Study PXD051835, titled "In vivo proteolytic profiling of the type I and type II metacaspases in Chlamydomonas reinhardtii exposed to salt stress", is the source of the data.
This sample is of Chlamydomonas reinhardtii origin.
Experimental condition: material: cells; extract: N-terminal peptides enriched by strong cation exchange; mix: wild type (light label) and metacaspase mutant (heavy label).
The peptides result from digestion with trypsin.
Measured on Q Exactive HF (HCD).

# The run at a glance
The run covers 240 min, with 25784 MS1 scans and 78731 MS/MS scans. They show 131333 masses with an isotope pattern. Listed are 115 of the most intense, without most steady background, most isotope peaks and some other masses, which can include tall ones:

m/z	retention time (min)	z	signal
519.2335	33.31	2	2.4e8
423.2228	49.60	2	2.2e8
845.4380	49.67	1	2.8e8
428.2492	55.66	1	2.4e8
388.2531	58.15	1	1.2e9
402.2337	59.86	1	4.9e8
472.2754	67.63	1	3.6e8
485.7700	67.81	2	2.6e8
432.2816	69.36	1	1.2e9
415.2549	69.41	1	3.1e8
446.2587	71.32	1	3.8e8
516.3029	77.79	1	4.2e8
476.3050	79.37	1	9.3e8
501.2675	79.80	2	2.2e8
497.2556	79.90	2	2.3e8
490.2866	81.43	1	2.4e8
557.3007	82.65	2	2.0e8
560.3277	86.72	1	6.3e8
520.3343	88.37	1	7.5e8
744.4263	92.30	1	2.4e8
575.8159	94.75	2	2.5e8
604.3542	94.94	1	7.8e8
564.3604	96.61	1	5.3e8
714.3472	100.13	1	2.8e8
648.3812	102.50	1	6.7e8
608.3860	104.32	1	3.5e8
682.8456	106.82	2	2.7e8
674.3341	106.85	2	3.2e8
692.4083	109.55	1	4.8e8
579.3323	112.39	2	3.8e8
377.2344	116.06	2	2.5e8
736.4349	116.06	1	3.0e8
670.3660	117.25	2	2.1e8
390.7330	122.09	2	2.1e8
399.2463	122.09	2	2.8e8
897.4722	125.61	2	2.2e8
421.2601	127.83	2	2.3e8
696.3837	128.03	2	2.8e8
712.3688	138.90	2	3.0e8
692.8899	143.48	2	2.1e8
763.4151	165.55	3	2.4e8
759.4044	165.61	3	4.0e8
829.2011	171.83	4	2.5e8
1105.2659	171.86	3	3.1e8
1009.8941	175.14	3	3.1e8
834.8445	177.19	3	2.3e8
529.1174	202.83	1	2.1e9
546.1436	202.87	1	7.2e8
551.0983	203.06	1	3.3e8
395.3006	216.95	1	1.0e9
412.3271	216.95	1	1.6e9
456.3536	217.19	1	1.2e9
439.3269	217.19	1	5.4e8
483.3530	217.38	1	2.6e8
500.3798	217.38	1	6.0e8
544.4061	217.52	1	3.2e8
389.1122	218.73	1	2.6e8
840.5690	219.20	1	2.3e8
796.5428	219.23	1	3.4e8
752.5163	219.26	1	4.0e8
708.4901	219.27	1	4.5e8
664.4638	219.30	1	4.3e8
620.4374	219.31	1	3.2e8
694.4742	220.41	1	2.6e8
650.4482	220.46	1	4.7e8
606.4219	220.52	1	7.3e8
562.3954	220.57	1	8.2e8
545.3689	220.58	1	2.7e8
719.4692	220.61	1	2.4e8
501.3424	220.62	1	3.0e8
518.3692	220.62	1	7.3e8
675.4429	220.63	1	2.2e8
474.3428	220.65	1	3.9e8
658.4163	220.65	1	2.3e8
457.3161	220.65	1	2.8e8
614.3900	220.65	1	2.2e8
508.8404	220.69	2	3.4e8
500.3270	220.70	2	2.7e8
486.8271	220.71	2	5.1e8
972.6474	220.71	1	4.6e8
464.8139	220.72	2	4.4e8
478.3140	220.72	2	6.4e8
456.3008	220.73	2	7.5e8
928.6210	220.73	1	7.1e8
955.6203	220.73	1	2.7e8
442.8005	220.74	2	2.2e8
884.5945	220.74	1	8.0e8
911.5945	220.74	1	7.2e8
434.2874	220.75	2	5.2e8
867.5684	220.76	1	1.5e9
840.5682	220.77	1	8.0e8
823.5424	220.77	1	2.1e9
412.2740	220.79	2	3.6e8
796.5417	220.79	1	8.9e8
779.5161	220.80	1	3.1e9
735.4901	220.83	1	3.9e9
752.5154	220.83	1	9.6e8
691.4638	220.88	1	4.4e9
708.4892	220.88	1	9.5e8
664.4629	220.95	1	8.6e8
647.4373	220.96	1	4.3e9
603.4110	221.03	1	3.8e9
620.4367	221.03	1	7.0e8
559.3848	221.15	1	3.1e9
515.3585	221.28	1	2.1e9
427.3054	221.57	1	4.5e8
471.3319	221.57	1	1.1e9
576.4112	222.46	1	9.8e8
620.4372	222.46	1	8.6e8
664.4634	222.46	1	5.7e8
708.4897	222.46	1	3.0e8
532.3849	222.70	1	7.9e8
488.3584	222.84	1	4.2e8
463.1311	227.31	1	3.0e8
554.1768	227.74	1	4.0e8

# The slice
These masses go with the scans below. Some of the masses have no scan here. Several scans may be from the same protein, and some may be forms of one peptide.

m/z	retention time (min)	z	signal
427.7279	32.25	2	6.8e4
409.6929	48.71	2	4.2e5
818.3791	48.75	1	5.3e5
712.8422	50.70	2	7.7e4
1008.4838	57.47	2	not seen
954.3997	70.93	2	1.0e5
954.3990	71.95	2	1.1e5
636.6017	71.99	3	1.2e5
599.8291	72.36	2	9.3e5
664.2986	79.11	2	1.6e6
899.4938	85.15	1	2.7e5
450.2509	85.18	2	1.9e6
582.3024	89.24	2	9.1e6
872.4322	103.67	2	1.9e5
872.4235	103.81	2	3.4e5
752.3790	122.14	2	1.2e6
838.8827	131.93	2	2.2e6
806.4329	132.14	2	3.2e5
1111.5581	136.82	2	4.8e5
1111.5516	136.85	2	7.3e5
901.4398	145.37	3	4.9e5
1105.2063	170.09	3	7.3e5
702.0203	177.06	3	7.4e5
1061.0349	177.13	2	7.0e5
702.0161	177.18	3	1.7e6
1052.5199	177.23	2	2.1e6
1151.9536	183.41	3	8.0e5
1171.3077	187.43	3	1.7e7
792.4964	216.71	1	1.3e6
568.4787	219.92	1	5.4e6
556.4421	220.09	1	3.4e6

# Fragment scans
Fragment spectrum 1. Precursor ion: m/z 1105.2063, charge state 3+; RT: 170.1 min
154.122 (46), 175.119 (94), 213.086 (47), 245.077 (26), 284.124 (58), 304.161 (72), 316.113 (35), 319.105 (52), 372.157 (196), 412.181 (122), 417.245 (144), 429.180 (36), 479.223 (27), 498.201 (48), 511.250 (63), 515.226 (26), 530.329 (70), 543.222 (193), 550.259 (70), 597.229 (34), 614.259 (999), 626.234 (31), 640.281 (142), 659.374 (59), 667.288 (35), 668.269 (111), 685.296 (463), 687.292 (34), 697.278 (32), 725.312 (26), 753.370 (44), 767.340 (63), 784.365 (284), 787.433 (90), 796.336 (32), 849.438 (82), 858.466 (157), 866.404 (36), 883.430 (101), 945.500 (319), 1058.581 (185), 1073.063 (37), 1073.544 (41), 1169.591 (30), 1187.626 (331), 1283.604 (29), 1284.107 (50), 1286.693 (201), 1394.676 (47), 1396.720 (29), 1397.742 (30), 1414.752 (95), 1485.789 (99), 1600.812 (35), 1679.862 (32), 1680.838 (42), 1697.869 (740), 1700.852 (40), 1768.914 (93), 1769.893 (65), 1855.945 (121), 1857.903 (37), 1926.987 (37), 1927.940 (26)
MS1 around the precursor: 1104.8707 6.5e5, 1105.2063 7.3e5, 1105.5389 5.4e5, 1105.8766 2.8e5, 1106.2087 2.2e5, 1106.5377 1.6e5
Proposed peptide: QLMGNAAVVADESTASAPDAQVELSAQEILER
Reliability: near certain
Not ruled out: n/a
Fragment assignments: 1697.869 [y15]; 1187.626 [y10]; 945.500 [y8]; 1286.693 [y11]; 1058.581 [y9]; 858.466 [y7]; 417.245 [y3]; 412.181 [internal PDAQ]; 1855.945 [y17]; 1485.789 [y13]; 1414.752 [y12]; 175.119 [y1]; 1768.914 [y16]; 787.433 [y6]; 849.438 [y15++]; 304.161 [y2]; 530.329 [y4]; 511.250 [internal PDAQV]; 659.374 [y5]; 284.124 [internal APD]; 213.086 [internal PD]; 1680.838 [y15-NH3]; 1926.987 [y18]; 1600.812 [y14]; 316.113 [internal ADE]; 1679.862 [y15-H2O]; 245.077 [internal DE]

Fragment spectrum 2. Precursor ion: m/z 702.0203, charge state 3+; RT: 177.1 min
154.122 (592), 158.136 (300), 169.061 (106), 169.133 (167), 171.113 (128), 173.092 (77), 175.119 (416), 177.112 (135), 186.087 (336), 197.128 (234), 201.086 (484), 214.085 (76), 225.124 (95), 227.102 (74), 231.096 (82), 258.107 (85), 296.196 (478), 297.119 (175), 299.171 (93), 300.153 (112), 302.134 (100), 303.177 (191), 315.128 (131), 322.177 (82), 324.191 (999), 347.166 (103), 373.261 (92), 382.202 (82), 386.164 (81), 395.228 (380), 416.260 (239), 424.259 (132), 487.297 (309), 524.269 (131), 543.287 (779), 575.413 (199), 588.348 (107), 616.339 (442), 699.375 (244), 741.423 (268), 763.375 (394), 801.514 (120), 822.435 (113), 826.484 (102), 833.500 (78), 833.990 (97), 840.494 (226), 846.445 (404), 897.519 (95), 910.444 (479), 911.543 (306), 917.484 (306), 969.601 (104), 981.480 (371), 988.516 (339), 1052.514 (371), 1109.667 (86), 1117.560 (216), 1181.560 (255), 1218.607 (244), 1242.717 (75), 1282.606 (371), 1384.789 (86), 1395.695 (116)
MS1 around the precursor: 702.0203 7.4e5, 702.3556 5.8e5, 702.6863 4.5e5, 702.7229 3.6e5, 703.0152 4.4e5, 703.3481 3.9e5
Proposed peptide: [-17.0265]-QLVAEGQLTEAAFM[+15.9949]EALQR
Reliability: near certain
Not ruled out: n/a
Fragment assignments: 324.191 [b3]; 201.086 [internal AE]; 910.444 [y7]; 296.196 [a3]; 616.339 [y5]; 175.119 [y1]; 846.445 [y7-CH4SO]; 763.375 [y6]; 395.228 [b4]; 981.480 [y8]; 1052.514 [b10]; 1282.606 [y11]; 988.516 [y9-CH4SO]; 186.087 [internal GQ]; 487.297 [y4]; 917.484 [y8-CH4SO]; 1181.560 [y10]; 699.375 [y6-CH4SO]; 1218.607 [y11-CH4SO]; 416.260 [y3]; 197.128 [a2]; 1117.560 [y10-CH4SO]; 303.177 [y2]; 297.119 [internal EGQ-H2O]; 524.269 [b5]; 315.128 [internal EGQ]; 171.113 [internal VA]; 1395.695 [y12]; 822.435 [b8]; 300.153 [internal VAE]; 302.134 [internal TEA]; 225.124 [b2]; 299.171 [internal GQL]; 258.107 [internal AEG]; 231.096 [internal TE]; 386.164 [internal AEGQ]; 173.092 [internal AE-CO]

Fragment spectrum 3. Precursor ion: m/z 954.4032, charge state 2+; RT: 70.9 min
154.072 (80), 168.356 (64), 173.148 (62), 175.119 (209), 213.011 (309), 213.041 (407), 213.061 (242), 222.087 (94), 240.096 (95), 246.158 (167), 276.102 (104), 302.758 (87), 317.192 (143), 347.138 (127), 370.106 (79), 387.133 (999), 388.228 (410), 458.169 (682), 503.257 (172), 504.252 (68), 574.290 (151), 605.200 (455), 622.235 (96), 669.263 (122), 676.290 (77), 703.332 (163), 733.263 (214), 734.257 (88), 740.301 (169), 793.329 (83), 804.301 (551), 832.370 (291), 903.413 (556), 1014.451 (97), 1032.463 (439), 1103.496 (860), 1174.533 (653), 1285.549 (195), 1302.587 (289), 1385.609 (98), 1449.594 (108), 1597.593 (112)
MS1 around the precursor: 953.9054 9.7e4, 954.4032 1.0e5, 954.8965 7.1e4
Proposed peptide: QQM[+15.9949]AMQAAEAEEADAAAR
Reliability: very likely
Not ruled out: n/a
Fragment assignments: 387.133 [b3-NH3]; 1103.496 [y11]; 458.169 [b4-NH3]; 1174.533 [y12]; 903.413 [y9]; 1032.463 [y10]; 388.228 [y4]; 832.370 [y8]; 1302.587 [y13]; 175.119 [y1]; 1285.549 [y13-NH3]; 503.257 [y5]; 246.158 [y2]; 703.332 [y7]; 574.290 [y6]; 317.192 [y3]; 347.138 [internal QM[+15.9949]A]; 276.102 [internal QM[+15.9949]]; 1014.451 [y10-H2O]; 240.096 [b2-NH3]

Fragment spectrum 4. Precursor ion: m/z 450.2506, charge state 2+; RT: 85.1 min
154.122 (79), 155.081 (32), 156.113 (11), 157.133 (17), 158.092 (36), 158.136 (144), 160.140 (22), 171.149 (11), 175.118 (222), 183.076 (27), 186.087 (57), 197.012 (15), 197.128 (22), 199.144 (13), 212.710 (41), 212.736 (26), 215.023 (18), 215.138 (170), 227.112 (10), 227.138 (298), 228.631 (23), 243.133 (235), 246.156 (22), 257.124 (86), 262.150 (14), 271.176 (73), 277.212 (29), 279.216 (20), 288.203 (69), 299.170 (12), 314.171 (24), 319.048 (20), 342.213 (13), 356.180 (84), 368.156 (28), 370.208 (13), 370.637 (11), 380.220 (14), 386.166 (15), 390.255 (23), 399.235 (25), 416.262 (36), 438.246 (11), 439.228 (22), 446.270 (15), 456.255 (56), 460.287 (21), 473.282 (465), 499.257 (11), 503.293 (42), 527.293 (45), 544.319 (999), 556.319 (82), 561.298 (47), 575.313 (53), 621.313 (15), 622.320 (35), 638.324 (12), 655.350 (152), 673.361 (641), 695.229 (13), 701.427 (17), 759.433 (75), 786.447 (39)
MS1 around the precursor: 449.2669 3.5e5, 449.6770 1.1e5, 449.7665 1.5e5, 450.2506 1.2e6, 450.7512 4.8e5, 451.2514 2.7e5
Proposed peptide: [+42.0106]-ALEAGQLR
Reliability: near certain
Not ruled out: n/a
Fragment assignments: 544.319 [y5]; 673.361 [y6]; 473.282 [y4]; 227.138 [b2]; 243.133 [internal LE]; 175.118 [y1]; 215.138 [internal LE-CO]; 655.350 [y6-H2O]; 257.124 [internal AGQ]; 356.180 [b3]; 271.176 [y2-NH3]; 288.203 [y2]; 186.087 [internal GQ]; 456.255 [y4-NH3]; 527.293 [y5-NH3]; 786.447 [y7]; 158.092 [y1-NH3]; 416.262 [y3]; 399.235 [y3-NH3]; 314.171 [internal LEA]; 228.631 [y4-NH3++]; 386.166 [internal EAGQ]; 370.208 [internal AGQL]; 199.144 [a2]; 299.170 [internal GQL]

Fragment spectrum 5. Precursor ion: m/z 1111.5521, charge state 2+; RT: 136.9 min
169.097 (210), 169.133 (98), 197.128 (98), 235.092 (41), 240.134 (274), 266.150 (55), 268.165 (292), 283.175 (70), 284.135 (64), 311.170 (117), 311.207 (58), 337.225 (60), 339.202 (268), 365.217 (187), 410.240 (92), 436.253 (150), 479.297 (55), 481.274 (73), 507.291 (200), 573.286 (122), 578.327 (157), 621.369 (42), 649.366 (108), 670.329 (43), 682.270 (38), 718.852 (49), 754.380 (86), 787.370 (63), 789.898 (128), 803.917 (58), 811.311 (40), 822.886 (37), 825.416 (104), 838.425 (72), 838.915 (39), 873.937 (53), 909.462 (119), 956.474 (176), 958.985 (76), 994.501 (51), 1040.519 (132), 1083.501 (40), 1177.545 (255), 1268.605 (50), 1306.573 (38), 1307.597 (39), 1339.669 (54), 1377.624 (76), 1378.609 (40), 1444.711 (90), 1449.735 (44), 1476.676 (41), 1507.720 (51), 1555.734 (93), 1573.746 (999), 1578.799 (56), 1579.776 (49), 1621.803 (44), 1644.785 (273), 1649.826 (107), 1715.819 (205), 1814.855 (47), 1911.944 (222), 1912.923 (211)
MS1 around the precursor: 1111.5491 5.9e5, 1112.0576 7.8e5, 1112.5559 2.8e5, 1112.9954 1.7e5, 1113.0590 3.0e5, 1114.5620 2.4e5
Proposed peptide: AAPAPVAAPVAEPVAVEAPAVASE + a calcium ion in place of two protons (+37.947 Da) (site open)
Reliability: very likely
Not ruled out: n/a
Fragment assignments: 1573.746 [y16]; 268.165 [internal APV]; 240.134 [b3]; 1644.785 [y17]; 339.202 [internal APVA]; 1177.545 [y12]; 1911.944 [y20]; 169.097 [internal AP]; 1715.819 [y18]; 507.291 [b6]; 365.217 [internal PAPV]; 578.327 [b7]; 436.253 [internal PAPVA]; 573.286 [y6]; 311.170 [b4]; 649.366 [b8]; 1649.826 [b18]; 169.133 [internal PV-CO]; 197.128 [internal PV]; 1555.734 [y16-H2O]; 1377.624 [y14]; 283.175 [a4]; 1578.799 [b17]; 266.150 [internal PAP]; 479.297 [a6]; 1814.855 [y19]; 621.369 [a8]; 1476.676 [y15]; 235.092 [y2]; 811.311 [y8]; 1306.573 [y13]

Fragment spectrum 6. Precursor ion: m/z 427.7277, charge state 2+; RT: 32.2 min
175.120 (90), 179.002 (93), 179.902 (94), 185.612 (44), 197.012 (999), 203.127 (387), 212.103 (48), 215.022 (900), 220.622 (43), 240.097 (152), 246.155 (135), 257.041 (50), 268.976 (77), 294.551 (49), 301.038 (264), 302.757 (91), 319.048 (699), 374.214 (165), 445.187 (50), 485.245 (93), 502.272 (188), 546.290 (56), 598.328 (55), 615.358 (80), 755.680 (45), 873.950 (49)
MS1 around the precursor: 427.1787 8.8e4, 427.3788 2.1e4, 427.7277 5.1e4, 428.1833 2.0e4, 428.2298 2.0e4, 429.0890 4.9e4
Proposed peptide: [-17.0265]-QQLQQAR
Reliability: very likely
Not ruled out: n/a
Fragment assignments: 502.272 [y4]; 374.214 [y3]; 240.097 [b2]; 246.155 [y2]; 485.245 [y4-NH3]; 175.120 [y1]; 615.358 [y5]; 598.328 [y5-NH3]; 212.103 [a2]

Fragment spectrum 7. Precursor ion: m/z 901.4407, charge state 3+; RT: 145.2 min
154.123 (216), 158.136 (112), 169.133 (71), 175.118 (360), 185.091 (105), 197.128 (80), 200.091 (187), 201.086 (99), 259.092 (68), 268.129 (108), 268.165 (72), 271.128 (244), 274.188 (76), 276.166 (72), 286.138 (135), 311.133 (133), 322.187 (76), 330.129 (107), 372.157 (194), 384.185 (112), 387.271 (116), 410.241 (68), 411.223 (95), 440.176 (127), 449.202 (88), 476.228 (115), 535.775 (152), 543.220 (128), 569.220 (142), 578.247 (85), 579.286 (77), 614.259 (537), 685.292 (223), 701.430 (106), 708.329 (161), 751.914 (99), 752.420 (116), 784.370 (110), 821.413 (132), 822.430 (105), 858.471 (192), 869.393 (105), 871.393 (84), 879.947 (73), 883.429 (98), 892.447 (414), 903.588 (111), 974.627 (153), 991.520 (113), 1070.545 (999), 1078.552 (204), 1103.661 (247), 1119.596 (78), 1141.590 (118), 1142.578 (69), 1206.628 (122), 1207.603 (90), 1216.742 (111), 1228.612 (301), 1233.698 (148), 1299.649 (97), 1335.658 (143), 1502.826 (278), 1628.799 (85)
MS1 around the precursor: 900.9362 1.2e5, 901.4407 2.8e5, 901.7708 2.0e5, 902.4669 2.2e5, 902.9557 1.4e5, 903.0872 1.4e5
Proposed peptide: QLM[+15.9949]GNAAVVADESTASAPDAQEILER
Reliability: toss-up
Not ruled out: n/a
Fragment assignments: 1070.545 [y9]; 614.259 [b6-NH3]; 175.118 [y1]; 1228.612 [y11]; 685.292 [b7-NH3]; 372.157 [b3-NH3]; 858.471 [y7]; 535.775 [y9++]; 286.138 [internal VAD]; 543.220 [b5-NH3]; 1141.590 [y10]; 784.370 [b8-NH3]; 883.429 [b9-NH3]; 1299.649 [y12]

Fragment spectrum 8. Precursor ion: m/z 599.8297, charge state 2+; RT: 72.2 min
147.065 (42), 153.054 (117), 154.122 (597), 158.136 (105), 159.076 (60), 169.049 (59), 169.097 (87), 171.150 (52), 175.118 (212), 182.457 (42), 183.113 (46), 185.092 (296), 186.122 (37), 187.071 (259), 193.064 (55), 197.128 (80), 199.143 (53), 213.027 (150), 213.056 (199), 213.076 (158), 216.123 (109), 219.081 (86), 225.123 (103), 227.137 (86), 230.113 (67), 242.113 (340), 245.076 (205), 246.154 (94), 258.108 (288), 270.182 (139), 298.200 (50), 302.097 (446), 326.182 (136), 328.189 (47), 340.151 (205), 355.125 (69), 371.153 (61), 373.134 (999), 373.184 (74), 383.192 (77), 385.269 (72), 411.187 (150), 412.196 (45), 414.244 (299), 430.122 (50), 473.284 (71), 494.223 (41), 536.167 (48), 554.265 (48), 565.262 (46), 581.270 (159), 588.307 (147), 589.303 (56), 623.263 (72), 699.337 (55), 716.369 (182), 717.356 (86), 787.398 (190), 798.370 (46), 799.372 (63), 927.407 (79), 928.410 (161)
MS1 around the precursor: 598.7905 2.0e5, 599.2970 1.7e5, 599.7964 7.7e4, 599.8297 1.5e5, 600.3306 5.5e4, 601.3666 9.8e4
Proposed peptide: no reliable match

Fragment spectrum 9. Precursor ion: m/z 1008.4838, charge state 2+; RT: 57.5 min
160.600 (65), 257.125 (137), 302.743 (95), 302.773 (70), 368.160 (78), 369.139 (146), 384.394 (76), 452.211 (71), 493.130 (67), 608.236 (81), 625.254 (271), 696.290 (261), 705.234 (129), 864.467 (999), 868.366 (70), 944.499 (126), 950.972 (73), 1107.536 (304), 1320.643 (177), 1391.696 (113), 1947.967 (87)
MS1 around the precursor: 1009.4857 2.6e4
Proposed peptide: [-17.0265]-QEQQQAGGVGGEPPPGAAAQR
Reliability: very likely
Not ruled out: n/a
Fragment assignments: 864.467 [y9]; 625.254 [b5]; 696.290 [b6]; 369.139 [b3]; 257.125 [internal QQ]; 1391.696 [y16]

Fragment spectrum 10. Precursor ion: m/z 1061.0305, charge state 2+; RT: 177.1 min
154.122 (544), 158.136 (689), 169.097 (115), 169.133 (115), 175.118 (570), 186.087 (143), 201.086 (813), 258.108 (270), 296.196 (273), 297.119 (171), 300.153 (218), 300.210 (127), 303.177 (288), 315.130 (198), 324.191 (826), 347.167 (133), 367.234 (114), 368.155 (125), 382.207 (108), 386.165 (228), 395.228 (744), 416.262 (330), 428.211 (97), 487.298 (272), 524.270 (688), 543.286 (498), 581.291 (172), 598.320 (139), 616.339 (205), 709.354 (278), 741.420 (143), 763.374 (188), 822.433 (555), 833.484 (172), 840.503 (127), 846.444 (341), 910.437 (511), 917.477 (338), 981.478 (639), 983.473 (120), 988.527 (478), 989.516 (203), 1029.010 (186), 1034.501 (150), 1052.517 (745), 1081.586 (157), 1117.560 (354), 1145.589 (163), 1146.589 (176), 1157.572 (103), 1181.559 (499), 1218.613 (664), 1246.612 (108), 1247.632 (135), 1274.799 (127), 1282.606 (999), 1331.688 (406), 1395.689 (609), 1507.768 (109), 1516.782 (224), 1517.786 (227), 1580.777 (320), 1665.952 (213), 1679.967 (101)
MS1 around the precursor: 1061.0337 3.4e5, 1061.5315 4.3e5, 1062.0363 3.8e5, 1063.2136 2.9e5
Against scan 2, this peptide measures about 17.01 Da heavier. Recurring here: that scan's y4, y5, y6, y7, y8, y10, y11 and y12.
Proposed peptide: QLVAEGQLTEAAFM[+15.9949]EALQR
Reliability: near certain
Not ruled out: n/a
Fragment assignments: 1282.606 [y11]; 324.191 [b3-NH3]; 201.086 [internal AE]; 1052.517 [y9]; 395.228 [b4-NH3]; 524.270 [b5-NH3]; 1218.613 [y11-CH4SO]; 981.478 [y8]; 1395.689 [y12]; 175.118 [y1]; 822.433 [b8-NH3]; 910.437 [y7]; 1181.559 [y10]; 1331.688 [y12-CH4SO]; 1117.560 [y10-CH4SO]; 846.444 [y7-CH4SO]; 917.477 [y8-CH4SO]; 416.262 [y3]; 1580.777 [y14]; 303.177 [y2]; 709.354 [b7-NH3]; 487.298 [y4]; 258.108 [internal AEG]; 386.165 [internal AEGQ]; 300.153 [internal VAE]; 616.339 [y5]; 315.130 [internal EGQ]; 763.374 [y6]; 581.291 [b6-NH3]; 297.119 [internal EGQ-H2O]; 1034.501 [y9-H2O]; 186.087 [internal GQ]; 598.320 [b6]; 428.211 [internal EGQL]

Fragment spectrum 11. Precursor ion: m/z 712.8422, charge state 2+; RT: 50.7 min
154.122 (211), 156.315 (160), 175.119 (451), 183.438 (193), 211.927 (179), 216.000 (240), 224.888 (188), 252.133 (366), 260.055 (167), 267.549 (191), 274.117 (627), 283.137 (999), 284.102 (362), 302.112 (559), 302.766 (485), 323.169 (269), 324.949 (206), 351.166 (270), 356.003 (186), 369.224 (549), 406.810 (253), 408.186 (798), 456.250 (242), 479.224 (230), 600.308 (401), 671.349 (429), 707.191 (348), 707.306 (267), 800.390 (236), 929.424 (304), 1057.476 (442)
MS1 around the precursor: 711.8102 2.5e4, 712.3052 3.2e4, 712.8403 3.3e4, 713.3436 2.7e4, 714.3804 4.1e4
Proposed peptide: QPAAGAEEAGSSPPR
Reliability: near certain
Not ruled out: n/a
Fragment assignments: 408.186 [b5-NH3]; 369.224 [y3]; 175.119 [y1]; 1057.476 [y11]; 671.349 [y7]; 600.308 [y6]; 929.424 [y9]; 351.166 [b4-NH3]; 456.250 [y4]; 800.390 [y8]; 479.224 [b6-NH3]

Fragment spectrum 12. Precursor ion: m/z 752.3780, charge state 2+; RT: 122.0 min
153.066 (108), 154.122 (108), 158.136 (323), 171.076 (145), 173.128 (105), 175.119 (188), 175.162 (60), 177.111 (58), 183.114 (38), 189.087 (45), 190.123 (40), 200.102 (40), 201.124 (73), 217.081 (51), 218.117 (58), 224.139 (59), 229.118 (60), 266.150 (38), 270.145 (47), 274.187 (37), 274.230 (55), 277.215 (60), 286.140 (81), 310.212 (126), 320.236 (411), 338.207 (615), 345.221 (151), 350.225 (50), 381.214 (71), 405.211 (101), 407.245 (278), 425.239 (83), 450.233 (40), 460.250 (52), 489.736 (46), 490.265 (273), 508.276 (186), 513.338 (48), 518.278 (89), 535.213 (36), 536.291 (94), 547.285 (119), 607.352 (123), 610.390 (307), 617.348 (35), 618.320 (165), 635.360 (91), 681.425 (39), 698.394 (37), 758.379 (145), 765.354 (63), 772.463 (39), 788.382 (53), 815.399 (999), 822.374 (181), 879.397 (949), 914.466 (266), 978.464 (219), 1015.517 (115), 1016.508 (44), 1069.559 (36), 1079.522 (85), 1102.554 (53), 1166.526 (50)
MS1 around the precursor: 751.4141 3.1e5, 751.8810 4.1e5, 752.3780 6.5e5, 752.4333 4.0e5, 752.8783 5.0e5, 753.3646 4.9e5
Proposed peptide: [-17.0265]-QLLSTVGGM[+15.9949]ASDAVR
Reliability: near certain
Not ruled out: n/a
Fragment assignments: 815.399 [y9-CH4SO]; 879.397 [y9]; 338.207 [b3]; 914.466 [y10-CH4SO]; 978.464 [y10]; 175.119 [y1]; 508.276 [b5-H2O]; 822.374 [y8]; 618.320 [y6]; 345.221 [y3]; 758.379 [y8-CH4SO]; 310.212 [a3]; 547.285 [y5]; 1015.517 [y11-CH4SO]; 1079.522 [y11]; 425.239 [b4]; 286.140 [internal DAV]; 765.354 [y7]; 460.250 [y4]; 489.736 [y10++]; 274.187 [y2]

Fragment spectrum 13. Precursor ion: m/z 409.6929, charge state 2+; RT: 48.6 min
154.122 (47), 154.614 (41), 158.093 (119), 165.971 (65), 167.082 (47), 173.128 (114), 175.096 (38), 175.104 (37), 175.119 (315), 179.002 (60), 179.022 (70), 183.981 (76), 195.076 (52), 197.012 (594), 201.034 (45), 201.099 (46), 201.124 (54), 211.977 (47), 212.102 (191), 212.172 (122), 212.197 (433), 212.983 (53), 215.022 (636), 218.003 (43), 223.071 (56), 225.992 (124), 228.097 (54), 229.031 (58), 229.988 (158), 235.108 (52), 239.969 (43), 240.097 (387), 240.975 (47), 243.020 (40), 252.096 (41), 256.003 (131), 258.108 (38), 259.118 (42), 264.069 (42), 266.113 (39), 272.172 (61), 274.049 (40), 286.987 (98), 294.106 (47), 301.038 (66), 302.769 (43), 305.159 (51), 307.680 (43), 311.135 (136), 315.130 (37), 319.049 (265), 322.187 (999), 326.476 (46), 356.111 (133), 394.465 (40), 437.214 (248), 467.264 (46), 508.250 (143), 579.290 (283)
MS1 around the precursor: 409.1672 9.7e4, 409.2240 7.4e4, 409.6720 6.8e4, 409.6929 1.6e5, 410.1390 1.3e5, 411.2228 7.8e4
Proposed peptide: [-17.0265]-QQAADFR
Reliability: near certain
Not ruled out: n/a
Fragment assignments: 322.187 [y2]; 240.097 [b2]; 175.119 [y1]; 579.290 [y5]; 437.214 [y3]; 212.102 [a2]; 508.250 [y4]; 311.135 [b3]; 158.093 [y1-NH3]; 223.071 [b2-NH3]; 305.159 [y2-NH3]; 294.106 [b3-NH3]; 258.108 [internal AAD]

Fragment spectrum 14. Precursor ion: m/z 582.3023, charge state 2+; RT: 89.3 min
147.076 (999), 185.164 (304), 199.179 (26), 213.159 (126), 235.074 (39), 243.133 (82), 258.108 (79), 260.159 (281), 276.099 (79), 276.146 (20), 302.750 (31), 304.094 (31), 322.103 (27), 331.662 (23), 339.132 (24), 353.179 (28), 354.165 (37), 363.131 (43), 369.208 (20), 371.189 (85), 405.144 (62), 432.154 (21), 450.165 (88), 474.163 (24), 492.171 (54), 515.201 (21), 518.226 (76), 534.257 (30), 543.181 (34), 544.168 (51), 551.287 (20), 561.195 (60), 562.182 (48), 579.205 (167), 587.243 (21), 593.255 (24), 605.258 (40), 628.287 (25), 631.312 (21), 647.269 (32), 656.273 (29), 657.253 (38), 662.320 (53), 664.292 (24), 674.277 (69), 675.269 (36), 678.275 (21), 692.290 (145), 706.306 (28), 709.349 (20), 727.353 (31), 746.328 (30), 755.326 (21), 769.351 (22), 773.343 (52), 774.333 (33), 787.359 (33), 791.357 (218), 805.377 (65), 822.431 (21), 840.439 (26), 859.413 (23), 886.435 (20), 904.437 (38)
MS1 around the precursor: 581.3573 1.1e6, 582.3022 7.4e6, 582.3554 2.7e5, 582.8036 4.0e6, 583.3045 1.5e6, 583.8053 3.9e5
Proposed peptide: VISSM[+15.9949]QELLQ
Reliability: near certain
Not ruled out: n/a
Fragment assignments: 147.076 [y1]; 185.164 [a2]; 260.159 [y2]; 791.357 [b7]; 213.159 [b2]; 450.165 [internal SSM[+15.9949]Q]; 371.189 [internal QEL]; 243.133 [y2-NH3]; 258.108 [internal QE]; 276.099 [internal M[+15.9949]Q]; 518.226 [internal M[+15.9949]QEL]; 405.144 [internal M[+15.9949]QE]; 492.171 [internal SM[+15.9949]QE]; 662.320 [b6]; 773.343 [b7-H2O]; 363.131 [internal SM[+15.9949]Q]; 235.074 [internal SM[+15.9949]]; 904.437 [b8]; 774.333 [b7-NH3]; 304.094 [internal SSM[+15.9949]-H2O]; 534.257 [b5]; 353.179 [internal QEL-H2O]; 322.103 [internal SSM[+15.9949]]; 840.439 [b8-CH4SO]; 886.435 [b8-H2O]; 369.208 [b4-H2O]

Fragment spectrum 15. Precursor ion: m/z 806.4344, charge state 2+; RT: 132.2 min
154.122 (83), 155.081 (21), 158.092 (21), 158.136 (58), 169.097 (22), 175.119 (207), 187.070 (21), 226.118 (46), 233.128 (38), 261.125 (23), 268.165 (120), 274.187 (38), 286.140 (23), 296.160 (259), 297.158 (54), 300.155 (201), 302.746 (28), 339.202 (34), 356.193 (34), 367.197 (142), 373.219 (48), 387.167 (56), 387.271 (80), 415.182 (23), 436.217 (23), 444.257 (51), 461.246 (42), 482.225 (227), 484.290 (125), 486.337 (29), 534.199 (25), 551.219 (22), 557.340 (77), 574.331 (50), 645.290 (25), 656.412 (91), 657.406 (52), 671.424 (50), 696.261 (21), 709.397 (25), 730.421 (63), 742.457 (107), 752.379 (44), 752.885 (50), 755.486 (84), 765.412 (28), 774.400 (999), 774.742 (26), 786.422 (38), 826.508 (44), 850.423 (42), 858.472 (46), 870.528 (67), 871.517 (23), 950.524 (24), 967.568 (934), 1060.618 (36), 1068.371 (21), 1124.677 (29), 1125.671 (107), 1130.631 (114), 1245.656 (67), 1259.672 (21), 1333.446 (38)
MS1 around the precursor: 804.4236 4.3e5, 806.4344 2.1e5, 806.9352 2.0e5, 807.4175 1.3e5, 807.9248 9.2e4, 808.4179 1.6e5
Proposed peptide: [-17.0265]-QAIADYPQANAVLVR
Reliability: near certain
Not ruled out: n/a
Fragment assignments: 967.568 [y9]; 296.160 [b3]; 482.225 [b5]; 175.119 [y1]; 300.155 [internal IAD]; 367.197 [b4]; 484.290 [y9++]; 268.165 [a3]; 1130.631 [y10]; 742.457 [y7]; 387.271 [y3]; 1245.656 [y11]; 671.424 [y6]; 226.118 [internal PQ]; 233.128 [internal YP-CO]; 274.187 [y2]; 339.202 [a4]; 356.193 [internal ANAV]; 486.337 [y4]; 645.290 [b6]; 261.125 [internal YP]; 187.070 [internal AD]; 158.092 [y1-NH3]; 155.081 [a2]

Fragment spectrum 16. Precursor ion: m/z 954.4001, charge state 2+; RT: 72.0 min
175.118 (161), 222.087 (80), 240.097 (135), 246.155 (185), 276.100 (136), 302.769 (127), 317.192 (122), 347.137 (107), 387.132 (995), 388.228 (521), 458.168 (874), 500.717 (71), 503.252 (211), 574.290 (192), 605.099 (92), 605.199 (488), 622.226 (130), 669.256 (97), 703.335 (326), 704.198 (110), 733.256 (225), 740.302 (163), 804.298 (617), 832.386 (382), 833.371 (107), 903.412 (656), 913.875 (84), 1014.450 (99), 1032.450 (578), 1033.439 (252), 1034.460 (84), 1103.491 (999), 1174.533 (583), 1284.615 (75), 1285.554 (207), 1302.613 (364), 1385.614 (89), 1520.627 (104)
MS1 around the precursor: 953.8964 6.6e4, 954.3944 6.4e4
The same precursor as scan 3. The peaks in common include scan 3's y5, y6, y7, y8, y9, y10, y11 and y12.
Proposed peptide: QQM[+15.9949]AMQAAEAEEADAAAR
Reliability: very likely
Not ruled out: n/a
Fragment assignments: 1103.491 [y11]; 387.132 [b3-NH3]; 458.168 [b4-NH3]; 903.412 [y9]; 1174.533 [y12]; 1032.450 [y10]; 388.228 [y4]; 832.386 [y8]; 703.335 [y7]; 503.252 [y5]; 1285.554 [y13-NH3]; 574.290 [y6]; 246.155 [y2]; 175.118 [y1]; 276.100 [internal QM[+15.9949]]; 240.097 [b2-NH3]; 317.192 [y3]; 347.137 [internal QM[+15.9949]A]; 1014.450 [y10-H2O]

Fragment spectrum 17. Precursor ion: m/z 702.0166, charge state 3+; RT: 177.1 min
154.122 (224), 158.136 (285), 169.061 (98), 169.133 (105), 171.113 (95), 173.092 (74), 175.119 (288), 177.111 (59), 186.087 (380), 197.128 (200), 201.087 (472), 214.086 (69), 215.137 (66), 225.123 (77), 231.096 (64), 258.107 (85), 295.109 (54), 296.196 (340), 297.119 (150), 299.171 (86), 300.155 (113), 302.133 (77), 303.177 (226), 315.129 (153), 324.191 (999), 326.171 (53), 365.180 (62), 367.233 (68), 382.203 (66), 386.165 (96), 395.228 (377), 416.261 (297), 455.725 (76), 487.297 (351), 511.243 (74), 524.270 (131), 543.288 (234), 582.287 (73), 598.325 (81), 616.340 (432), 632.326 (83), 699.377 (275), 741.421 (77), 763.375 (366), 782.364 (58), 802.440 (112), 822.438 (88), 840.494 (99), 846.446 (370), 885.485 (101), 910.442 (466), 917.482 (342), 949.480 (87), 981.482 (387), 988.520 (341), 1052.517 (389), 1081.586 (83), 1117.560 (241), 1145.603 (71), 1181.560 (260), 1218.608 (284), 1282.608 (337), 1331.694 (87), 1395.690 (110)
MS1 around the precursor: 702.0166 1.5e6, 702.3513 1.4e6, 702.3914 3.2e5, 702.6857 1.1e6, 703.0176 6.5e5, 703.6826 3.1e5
Same precursor as scan 2 and at about the same time. The peaks in common include that scan's y4, y5, y6, y7, y8, y10, y11 and y12.
Proposed peptide: [-17.0265]-QLVAEGQLTEAAFM[+15.9949]EALQR
Reliability: near certain
Not ruled out: n/a
Fragment assignments: 324.191 [b3]; 201.087 [internal AE]; 910.442 [y7]; 616.340 [y5]; 1052.517 [b10]; 981.482 [y8]; 186.087 [internal GQ]; 395.228 [b4]; 846.446 [y7-CH4SO]; 763.375 [y6]; 487.297 [y4]; 917.482 [y8-CH4SO]; 988.520 [y9-CH4SO]; 296.196 [a3]; 1282.608 [y11]; 416.261 [y3]; 175.119 [y1]; 1218.608 [y11-CH4SO]; 699.377 [y6-CH4SO]; 1181.560 [y10]; 1117.560 [y10-CH4SO]; 303.177 [y2]; 197.128 [a2]; 315.129 [internal EGQ]; 297.119 [internal EGQ-H2O]; 524.270 [b5]; 300.155 [internal VAE]; 1395.690 [y12]; 386.165 [internal AEGQ]; 171.113 [internal VA]; 822.438 [b8]; 1331.694 [y12-CH4SO]; 299.171 [internal GQL]; 258.107 [internal AEG]; 598.325 [y5-H2O]; 302.133 [internal TEA]; 225.123 [b2]; 455.725 [y7++]; 173.092 [internal AE-CO]; 367.233 [a4]; 215.137 [internal LT]; 231.096 [internal TE]; 295.109 [internal FM[+15.9949]]

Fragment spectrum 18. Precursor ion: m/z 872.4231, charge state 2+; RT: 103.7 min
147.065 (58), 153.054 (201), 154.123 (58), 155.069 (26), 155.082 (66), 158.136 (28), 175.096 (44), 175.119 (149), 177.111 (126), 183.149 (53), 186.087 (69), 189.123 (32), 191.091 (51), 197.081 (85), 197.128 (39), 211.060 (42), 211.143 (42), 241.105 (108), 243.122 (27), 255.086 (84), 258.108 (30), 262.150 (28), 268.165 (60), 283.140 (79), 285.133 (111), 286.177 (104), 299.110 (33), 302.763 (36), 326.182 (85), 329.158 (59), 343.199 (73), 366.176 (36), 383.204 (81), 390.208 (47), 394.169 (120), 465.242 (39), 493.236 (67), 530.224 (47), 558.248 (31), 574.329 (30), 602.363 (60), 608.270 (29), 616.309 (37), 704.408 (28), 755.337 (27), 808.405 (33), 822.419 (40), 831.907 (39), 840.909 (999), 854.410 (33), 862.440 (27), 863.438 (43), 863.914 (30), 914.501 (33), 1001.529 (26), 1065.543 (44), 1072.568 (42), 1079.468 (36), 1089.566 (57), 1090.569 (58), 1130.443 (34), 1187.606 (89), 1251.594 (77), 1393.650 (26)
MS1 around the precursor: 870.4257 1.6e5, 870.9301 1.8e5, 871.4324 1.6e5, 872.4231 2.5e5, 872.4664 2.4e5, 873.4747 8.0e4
Proposed peptide: [-17.0265]-QPGQVDASGVTM[+15.9949]AIQSR
Reliability: near certain
Not ruled out: n/a
Fragment assignments: 175.119 [y1]; 394.169 [b4]; 1251.594 [y12]; 493.236 [b5]; 390.208 [y3]; 1065.543 [y10]; 1072.568 [y11-CH4SO]; 822.419 [y7]; 465.242 [a5]; 366.176 [a4]; 914.501 [y9-CH4SO]; 808.405 [y16-NH3++]; 863.914 [precursor-NH3++]; 574.329 [y5]; 608.270 [b6]; 262.150 [y2]; 1001.529 [y10-CH4SO]

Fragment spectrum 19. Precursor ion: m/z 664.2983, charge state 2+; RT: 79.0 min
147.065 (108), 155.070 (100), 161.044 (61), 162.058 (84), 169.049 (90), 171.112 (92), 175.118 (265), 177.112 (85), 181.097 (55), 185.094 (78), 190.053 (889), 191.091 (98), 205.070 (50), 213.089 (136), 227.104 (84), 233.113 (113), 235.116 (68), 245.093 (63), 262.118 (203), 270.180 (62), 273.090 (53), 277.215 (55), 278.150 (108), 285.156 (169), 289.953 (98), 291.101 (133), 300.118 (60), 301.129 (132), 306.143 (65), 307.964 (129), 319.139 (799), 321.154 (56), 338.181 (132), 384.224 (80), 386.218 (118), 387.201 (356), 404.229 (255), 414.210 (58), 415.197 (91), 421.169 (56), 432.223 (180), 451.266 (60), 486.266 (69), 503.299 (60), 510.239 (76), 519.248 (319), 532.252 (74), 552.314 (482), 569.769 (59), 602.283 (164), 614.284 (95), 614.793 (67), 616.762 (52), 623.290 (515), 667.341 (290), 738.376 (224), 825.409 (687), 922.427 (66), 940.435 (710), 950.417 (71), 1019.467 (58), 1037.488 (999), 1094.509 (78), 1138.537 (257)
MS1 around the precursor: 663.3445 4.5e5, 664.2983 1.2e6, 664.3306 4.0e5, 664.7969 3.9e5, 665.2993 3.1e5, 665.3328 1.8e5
Proposed peptide: [+42.0106]-M[+15.9949]TPDSADTLYR
Reliability: near certain
Not ruled out: n/a
Fragment assignments: 1037.488 [y9]; 190.053 [b1]; 940.435 [y8]; 825.409 [y7]; 552.314 [y4]; 519.248 [y9++]; 667.341 [y5]; 175.118 [y1]; 1138.537 [y10]; 738.376 [y6]; 291.101 [b2]; 338.181 [y2]; 162.058 [a1]; 227.104 [b2-CH4SO]; 510.239 [y9-H2O++]; 922.427 [y8-H2O]; 451.266 [y3]; 300.118 [internal PDS]; 569.769 [y10++]; 321.154 [y2-NH3]; 273.090 [b2-H2O]

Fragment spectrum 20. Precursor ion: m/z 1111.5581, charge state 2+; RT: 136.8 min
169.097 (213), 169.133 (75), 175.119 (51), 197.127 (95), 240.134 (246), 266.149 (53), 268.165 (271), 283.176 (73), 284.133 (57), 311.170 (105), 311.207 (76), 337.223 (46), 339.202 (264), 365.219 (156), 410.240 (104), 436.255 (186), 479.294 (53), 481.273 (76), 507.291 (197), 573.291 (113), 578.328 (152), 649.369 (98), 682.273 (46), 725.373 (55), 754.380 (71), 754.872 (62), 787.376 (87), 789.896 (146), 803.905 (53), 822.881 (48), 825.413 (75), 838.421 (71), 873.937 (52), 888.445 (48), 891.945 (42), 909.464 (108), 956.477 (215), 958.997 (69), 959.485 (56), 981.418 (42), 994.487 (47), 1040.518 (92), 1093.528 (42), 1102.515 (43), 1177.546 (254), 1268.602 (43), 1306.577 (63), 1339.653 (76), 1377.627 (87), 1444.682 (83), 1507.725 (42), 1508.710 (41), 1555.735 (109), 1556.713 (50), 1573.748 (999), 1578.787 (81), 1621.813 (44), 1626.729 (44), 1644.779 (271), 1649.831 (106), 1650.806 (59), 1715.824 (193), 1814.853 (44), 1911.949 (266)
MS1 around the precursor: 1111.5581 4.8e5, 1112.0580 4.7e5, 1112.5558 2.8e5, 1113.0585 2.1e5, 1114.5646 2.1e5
The same precursor as scan 5 and at about the same time. The peaks in common include scan 5's y12, y13, y14, y16, y17, y18, y19 and y20.
Proposed peptide: AAPAPVAAPVAEPVAVEAPAVASE plus a calcium ion in place of two protons (+37.947 Da), site not determined
Reliability: very likely
Not ruled out: n/a
Fragment assignments: 1573.748 [y16]; 268.165 [internal APV]; 1644.779 [y17]; 1911.949 [y20]; 339.202 [internal APVA]; 1177.546 [y12]; 240.134 [b3]; 169.097 [internal AP]; 507.291 [b6]; 1715.824 [y18]; 436.255 [internal PAPVA]; 365.219 [internal PAPV]; 578.328 [b7]; 573.291 [y6]; 1555.735 [y16-H2O]; 1649.831 [b18]; 311.170 [b4]; 649.369 [b8]; 197.127 [internal PV]; 1377.627 [y14]; 1578.787 [b17]; 169.133 [internal PV-CO]; 283.176 [a4]; 1306.577 [y13]; 266.149 [internal PAP]; 1814.853 [y19]; 981.418 [y10]

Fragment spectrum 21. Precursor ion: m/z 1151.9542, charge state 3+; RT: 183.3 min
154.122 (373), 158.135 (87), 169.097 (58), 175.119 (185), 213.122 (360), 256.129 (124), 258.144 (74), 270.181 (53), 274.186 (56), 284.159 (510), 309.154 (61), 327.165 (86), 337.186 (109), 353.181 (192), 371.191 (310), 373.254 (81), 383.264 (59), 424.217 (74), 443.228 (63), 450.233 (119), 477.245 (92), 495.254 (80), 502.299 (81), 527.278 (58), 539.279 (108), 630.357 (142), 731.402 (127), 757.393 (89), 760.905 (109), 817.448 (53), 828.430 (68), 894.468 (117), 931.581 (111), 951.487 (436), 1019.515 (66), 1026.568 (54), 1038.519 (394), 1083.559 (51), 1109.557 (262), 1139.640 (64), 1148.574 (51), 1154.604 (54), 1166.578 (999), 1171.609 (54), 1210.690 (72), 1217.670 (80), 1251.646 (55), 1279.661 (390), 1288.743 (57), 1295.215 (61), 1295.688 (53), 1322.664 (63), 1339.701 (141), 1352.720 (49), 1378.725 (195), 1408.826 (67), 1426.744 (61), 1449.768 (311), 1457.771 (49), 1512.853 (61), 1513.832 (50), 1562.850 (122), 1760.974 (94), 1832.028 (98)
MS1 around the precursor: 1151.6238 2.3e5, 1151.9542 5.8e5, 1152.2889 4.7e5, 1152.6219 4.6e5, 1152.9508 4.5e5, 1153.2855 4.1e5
Proposed peptide: AQAVASPAPASAPMKTNVAKIAVLGASGYTGAEVVR
Reliability: likely
Not ruled out: QAAVASPAPASAPMKTNVAKIAVLGASGYTGAEVVR, long shot
Two adjacent residues could be the other way round.
Fragment assignments under the best match: 1166.578 [y12]; 951.487 [b11]; 1038.519 [y10]; 1279.661 [y13]; 1449.768 [y15]; 1109.557 [y11]; 353.181 [b4-NH3]; 175.119 [y1]; 630.357 [y6]; 731.402 [y7]; 256.129 [internal ASP]; 1562.850 [y16]; 894.468 [y8]; 337.186 [internal PAPA]; 327.165 [internal ASPA]; 502.299 [y4]; 373.254 [y3]; 495.254 [internal PAPASA]; 258.144 [internal VAS]; 424.217 [b5-NH3]; 169.097 [internal PA]; 274.186 [y2]; 270.181 [internal VLG]; 1148.574 [y12-H2O]

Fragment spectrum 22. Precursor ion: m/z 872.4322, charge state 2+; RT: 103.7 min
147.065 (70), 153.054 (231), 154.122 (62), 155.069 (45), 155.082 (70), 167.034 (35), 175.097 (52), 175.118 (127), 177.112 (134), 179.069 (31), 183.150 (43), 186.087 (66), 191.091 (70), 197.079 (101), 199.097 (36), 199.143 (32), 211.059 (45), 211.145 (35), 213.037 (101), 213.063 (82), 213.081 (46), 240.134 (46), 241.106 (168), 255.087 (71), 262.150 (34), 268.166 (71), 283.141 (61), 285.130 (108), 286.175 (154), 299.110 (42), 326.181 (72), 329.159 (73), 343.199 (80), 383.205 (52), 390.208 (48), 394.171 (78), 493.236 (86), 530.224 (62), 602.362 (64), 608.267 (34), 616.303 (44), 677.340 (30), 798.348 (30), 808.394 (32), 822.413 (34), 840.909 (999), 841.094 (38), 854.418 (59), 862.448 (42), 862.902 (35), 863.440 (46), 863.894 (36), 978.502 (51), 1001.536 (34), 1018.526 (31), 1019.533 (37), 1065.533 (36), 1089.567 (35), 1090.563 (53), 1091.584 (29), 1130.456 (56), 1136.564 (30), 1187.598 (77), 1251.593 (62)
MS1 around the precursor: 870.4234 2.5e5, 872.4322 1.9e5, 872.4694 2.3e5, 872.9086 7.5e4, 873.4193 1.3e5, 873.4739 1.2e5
Same precursor as scan 18 and at about the same time. Shared peaks include that scan's b5, b6, y1, y2, y3, y7, y10 and y12.
Proposed peptide: [-17.0265]-QPGQVDASGVTM[+15.9949]AIQSR
Reliability: very likely
Not ruled out: n/a
Fragment assignments: 175.118 [y1]; 493.236 [b5]; 394.171 [b4]; 1187.598 [y12-CH4SO]; 1251.593 [y12]; 978.502 [y9]; 390.208 [y3]; 1065.533 [y10]; 262.150 [y2]; 608.267 [b6]; 822.413 [y7]; 1001.536 [y10-CH4SO]; 808.394 [y16-NH3++]; 1136.564 [y11]

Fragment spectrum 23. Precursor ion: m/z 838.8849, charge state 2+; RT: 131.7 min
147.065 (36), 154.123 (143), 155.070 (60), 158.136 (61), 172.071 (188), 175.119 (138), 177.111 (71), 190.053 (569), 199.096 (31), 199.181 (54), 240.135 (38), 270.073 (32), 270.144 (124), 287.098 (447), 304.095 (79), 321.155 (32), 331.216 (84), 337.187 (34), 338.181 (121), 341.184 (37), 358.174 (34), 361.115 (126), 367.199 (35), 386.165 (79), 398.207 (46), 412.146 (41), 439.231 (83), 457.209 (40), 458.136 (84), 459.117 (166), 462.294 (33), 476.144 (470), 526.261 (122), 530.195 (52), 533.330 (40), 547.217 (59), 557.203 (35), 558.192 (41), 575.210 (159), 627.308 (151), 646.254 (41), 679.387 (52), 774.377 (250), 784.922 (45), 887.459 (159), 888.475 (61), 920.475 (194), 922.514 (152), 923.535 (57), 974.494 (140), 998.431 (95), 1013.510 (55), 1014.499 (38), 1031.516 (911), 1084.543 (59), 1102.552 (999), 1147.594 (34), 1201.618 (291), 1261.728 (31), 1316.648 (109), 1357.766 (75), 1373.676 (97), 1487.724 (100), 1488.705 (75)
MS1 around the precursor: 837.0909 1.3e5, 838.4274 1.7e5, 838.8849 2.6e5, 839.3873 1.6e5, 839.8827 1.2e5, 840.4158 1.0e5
Proposed peptide: [+42.0106]-M[+15.9949]NGDVAGSLFTSTYR
Reliability: near certain
Not ruled out: n/a
Fragment assignments: 1102.552 [y10]; 1031.516 [y9]; 190.053 [b1]; 476.144 [b4]; 287.098 [internal NGD]; 1201.618 [y11]; 774.377 [y6]; 172.071 [internal NG]; 459.117 [b4-NH3]; 575.210 [b5]; 887.459 [y7]; 627.308 [y5]; 974.494 [y8]; 175.119 [y1]; 361.115 [b3]; 526.261 [y4]; 338.181 [y2]; 1316.648 [y12]; 1487.724 [y14]; 1373.676 [y13]; 458.136 [b4-H2O]; 439.231 [y3]; 304.095 [b2]; 386.165 [internal NGDV]; 1084.543 [y10-H2O]; 547.217 [a5]; 1013.510 [y9-H2O]; 646.254 [b6]; 558.192 [b5-NH3]; 412.146 [b4-CH4SO]; 1014.499 [y9-NH3]; 557.203 [b5-H2O]; 321.155 [y2-NH3]

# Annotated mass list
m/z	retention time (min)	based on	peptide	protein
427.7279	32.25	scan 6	[-17.0265]-QQLQQAR	Histone deacetylase domain-containing protein (A0A2K3DWG5)
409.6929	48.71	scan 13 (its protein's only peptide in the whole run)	[-17.0265]-QQAADFR	Proteasome subunit alpha type (A8IRE2) (rests on one peptide)
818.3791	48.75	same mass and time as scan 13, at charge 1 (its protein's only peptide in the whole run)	[-17.0265]-QQAADFR	Proteasome subunit alpha type (A8IRE2) (rests on one peptide)
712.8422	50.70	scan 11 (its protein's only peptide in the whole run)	QPAAGAEEAGSSPPR	Flagellar associated protein (A0A2K3D3H6) (rests on one peptide)
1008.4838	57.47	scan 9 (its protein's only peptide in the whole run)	[-17.0265]-QEQQQAGGVGGEPPPGAAAQR	Protein transport protein sec16 (A0A2K3E5D5) (rests on one peptide)
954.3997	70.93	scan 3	QQM[+15.9949]AMQAAEAEEADAAAR	Histone deacetylase domain-containing protein (A0A2K3DWG5)
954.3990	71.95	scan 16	QQM[+15.9949]AMQAAEAEEADAAAR	Histone deacetylase domain-containing protein (A0A2K3DWG5)
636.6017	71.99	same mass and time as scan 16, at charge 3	QQM[+15.9949]AMQAAEAEEADAAAR	Histone deacetylase domain-containing protein (A0A2K3DWG5)
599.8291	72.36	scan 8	not assigned	-
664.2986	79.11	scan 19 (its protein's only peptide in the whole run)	[+42.0106]-M[+15.9949]TPDSADTLYR	START domain-containing protein (A8IBG7) (rests on one peptide)
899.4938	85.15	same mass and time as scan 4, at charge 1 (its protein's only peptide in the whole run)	[+42.0106]-ALEAGQLR	Myb-like domain-containing protein (A0A2K3DFM4) (rests on one peptide)
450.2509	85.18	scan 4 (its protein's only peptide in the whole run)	[+42.0106]-ALEAGQLR	Myb-like domain-containing protein (A0A2K3DFM4) (rests on one peptide)
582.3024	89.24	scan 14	VISSM[+15.9949]QELLQ	Probable bifunctional methylthioribulose-1-phosphate dehydratase/enolase-phosphatase E1 (A0A2K3E5R9)
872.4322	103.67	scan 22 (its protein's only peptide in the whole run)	[-17.0265]-QPGQVDASGVTM[+15.9949]AIQSR	Transcription initiation factor TFIID subunit 9 (A8JFR8) (rests on one peptide)
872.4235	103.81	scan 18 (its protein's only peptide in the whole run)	[-17.0265]-QPGQVDASGVTM[+15.9949]AIQSR	Transcription initiation factor TFIID subunit 9 (A8JFR8) (rests on one peptide)
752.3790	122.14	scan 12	[-17.0265]-QLLSTVGGM[+15.9949]ASDAVR	DUF7906 domain-containing protein (A0A2K3DC25)
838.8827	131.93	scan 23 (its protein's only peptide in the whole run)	[+42.0106]-M[+15.9949]NGDVAGSLFTSTYR	PACRG (rests on one peptide)
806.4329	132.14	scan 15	[-17.0265]-QAIADYPQANAVLVR	Probable bifunctional methylthioribulose-1-phosphate dehydratase/enolase-phosphatase E1 (A0A2K3E5R9)
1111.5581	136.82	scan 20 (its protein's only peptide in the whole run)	AAPAPVAAPVAEPVAVEAPAVASE with a calcium ion in place of two protons (+37.947 Da) (unlocalised)	Uncharacterized protein (A0A2K3CZN2) (rests on one peptide)
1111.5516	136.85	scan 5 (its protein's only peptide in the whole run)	AAPAPVAAPVAEPVAVEAPAVASE plus a calcium ion in place of two protons (+37.947 Da), site not determined	Uncharacterized protein (A0A2K3CZN2) (rests on one peptide)
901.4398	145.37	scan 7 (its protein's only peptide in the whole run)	QLM[+15.9949]GNAAVVADESTASAPDAQEILER (uncertain)	Protein phosphatase (A0A2K3DMB9), if the peptide is right (rests on one peptide)
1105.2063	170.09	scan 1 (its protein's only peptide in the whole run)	QLMGNAAVVADESTASAPDAQVELSAQEILER	Protein phosphatase (A8HY41) (rests on one peptide)
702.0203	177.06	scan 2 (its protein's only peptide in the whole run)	[-17.0265]-QLVAEGQLTEAAFM[+15.9949]EALQR	Uncharacterized protein (A0A2K3DH99) (rests on one peptide)
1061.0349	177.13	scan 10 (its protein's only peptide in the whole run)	QLVAEGQLTEAAFM[+15.9949]EALQR	Uncharacterized protein (A0A2K3DH99) (rests on one peptide)
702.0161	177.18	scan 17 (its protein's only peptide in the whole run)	[-17.0265]-QLVAEGQLTEAAFM[+15.9949]EALQR	Uncharacterized protein (A0A2K3DH99) (rests on one peptide)
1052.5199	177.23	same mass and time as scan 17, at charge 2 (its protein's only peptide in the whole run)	[-17.0265]-QLVAEGQLTEAAFM[+15.9949]EALQR	Uncharacterized protein (A0A2K3DH99) (rests on one peptide)
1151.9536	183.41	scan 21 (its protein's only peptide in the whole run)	AQAVASPAPASAPMKTNVAKIAVLGASGYTGAEVVR (uncertain)	Probable N-acetyl-gamma-glutamyl-phosphate reductase, chloroplastic (A8J2X6), if the peptide is right (rests on one peptide)
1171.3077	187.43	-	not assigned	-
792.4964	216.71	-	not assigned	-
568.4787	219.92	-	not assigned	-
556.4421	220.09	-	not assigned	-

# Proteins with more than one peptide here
- Scans 3, 6 and 16: 2 peptides of Histone deacetylase domain-containing protein (CHLRE_03g162050v5, A0A2K3DWG5). These scans cover residues 233-239 and 673-690 of its 869 residues.
- Scans 14 and 15: 2 peptides of Probable bifunctional methylthioribulose-1-phosphate dehydratase/enolase-phosphatase E1 (CHLRE_01g016528v5, A0A2K3E5R9). These scans cover residues 165-179 and 491-500 of its 500 residues.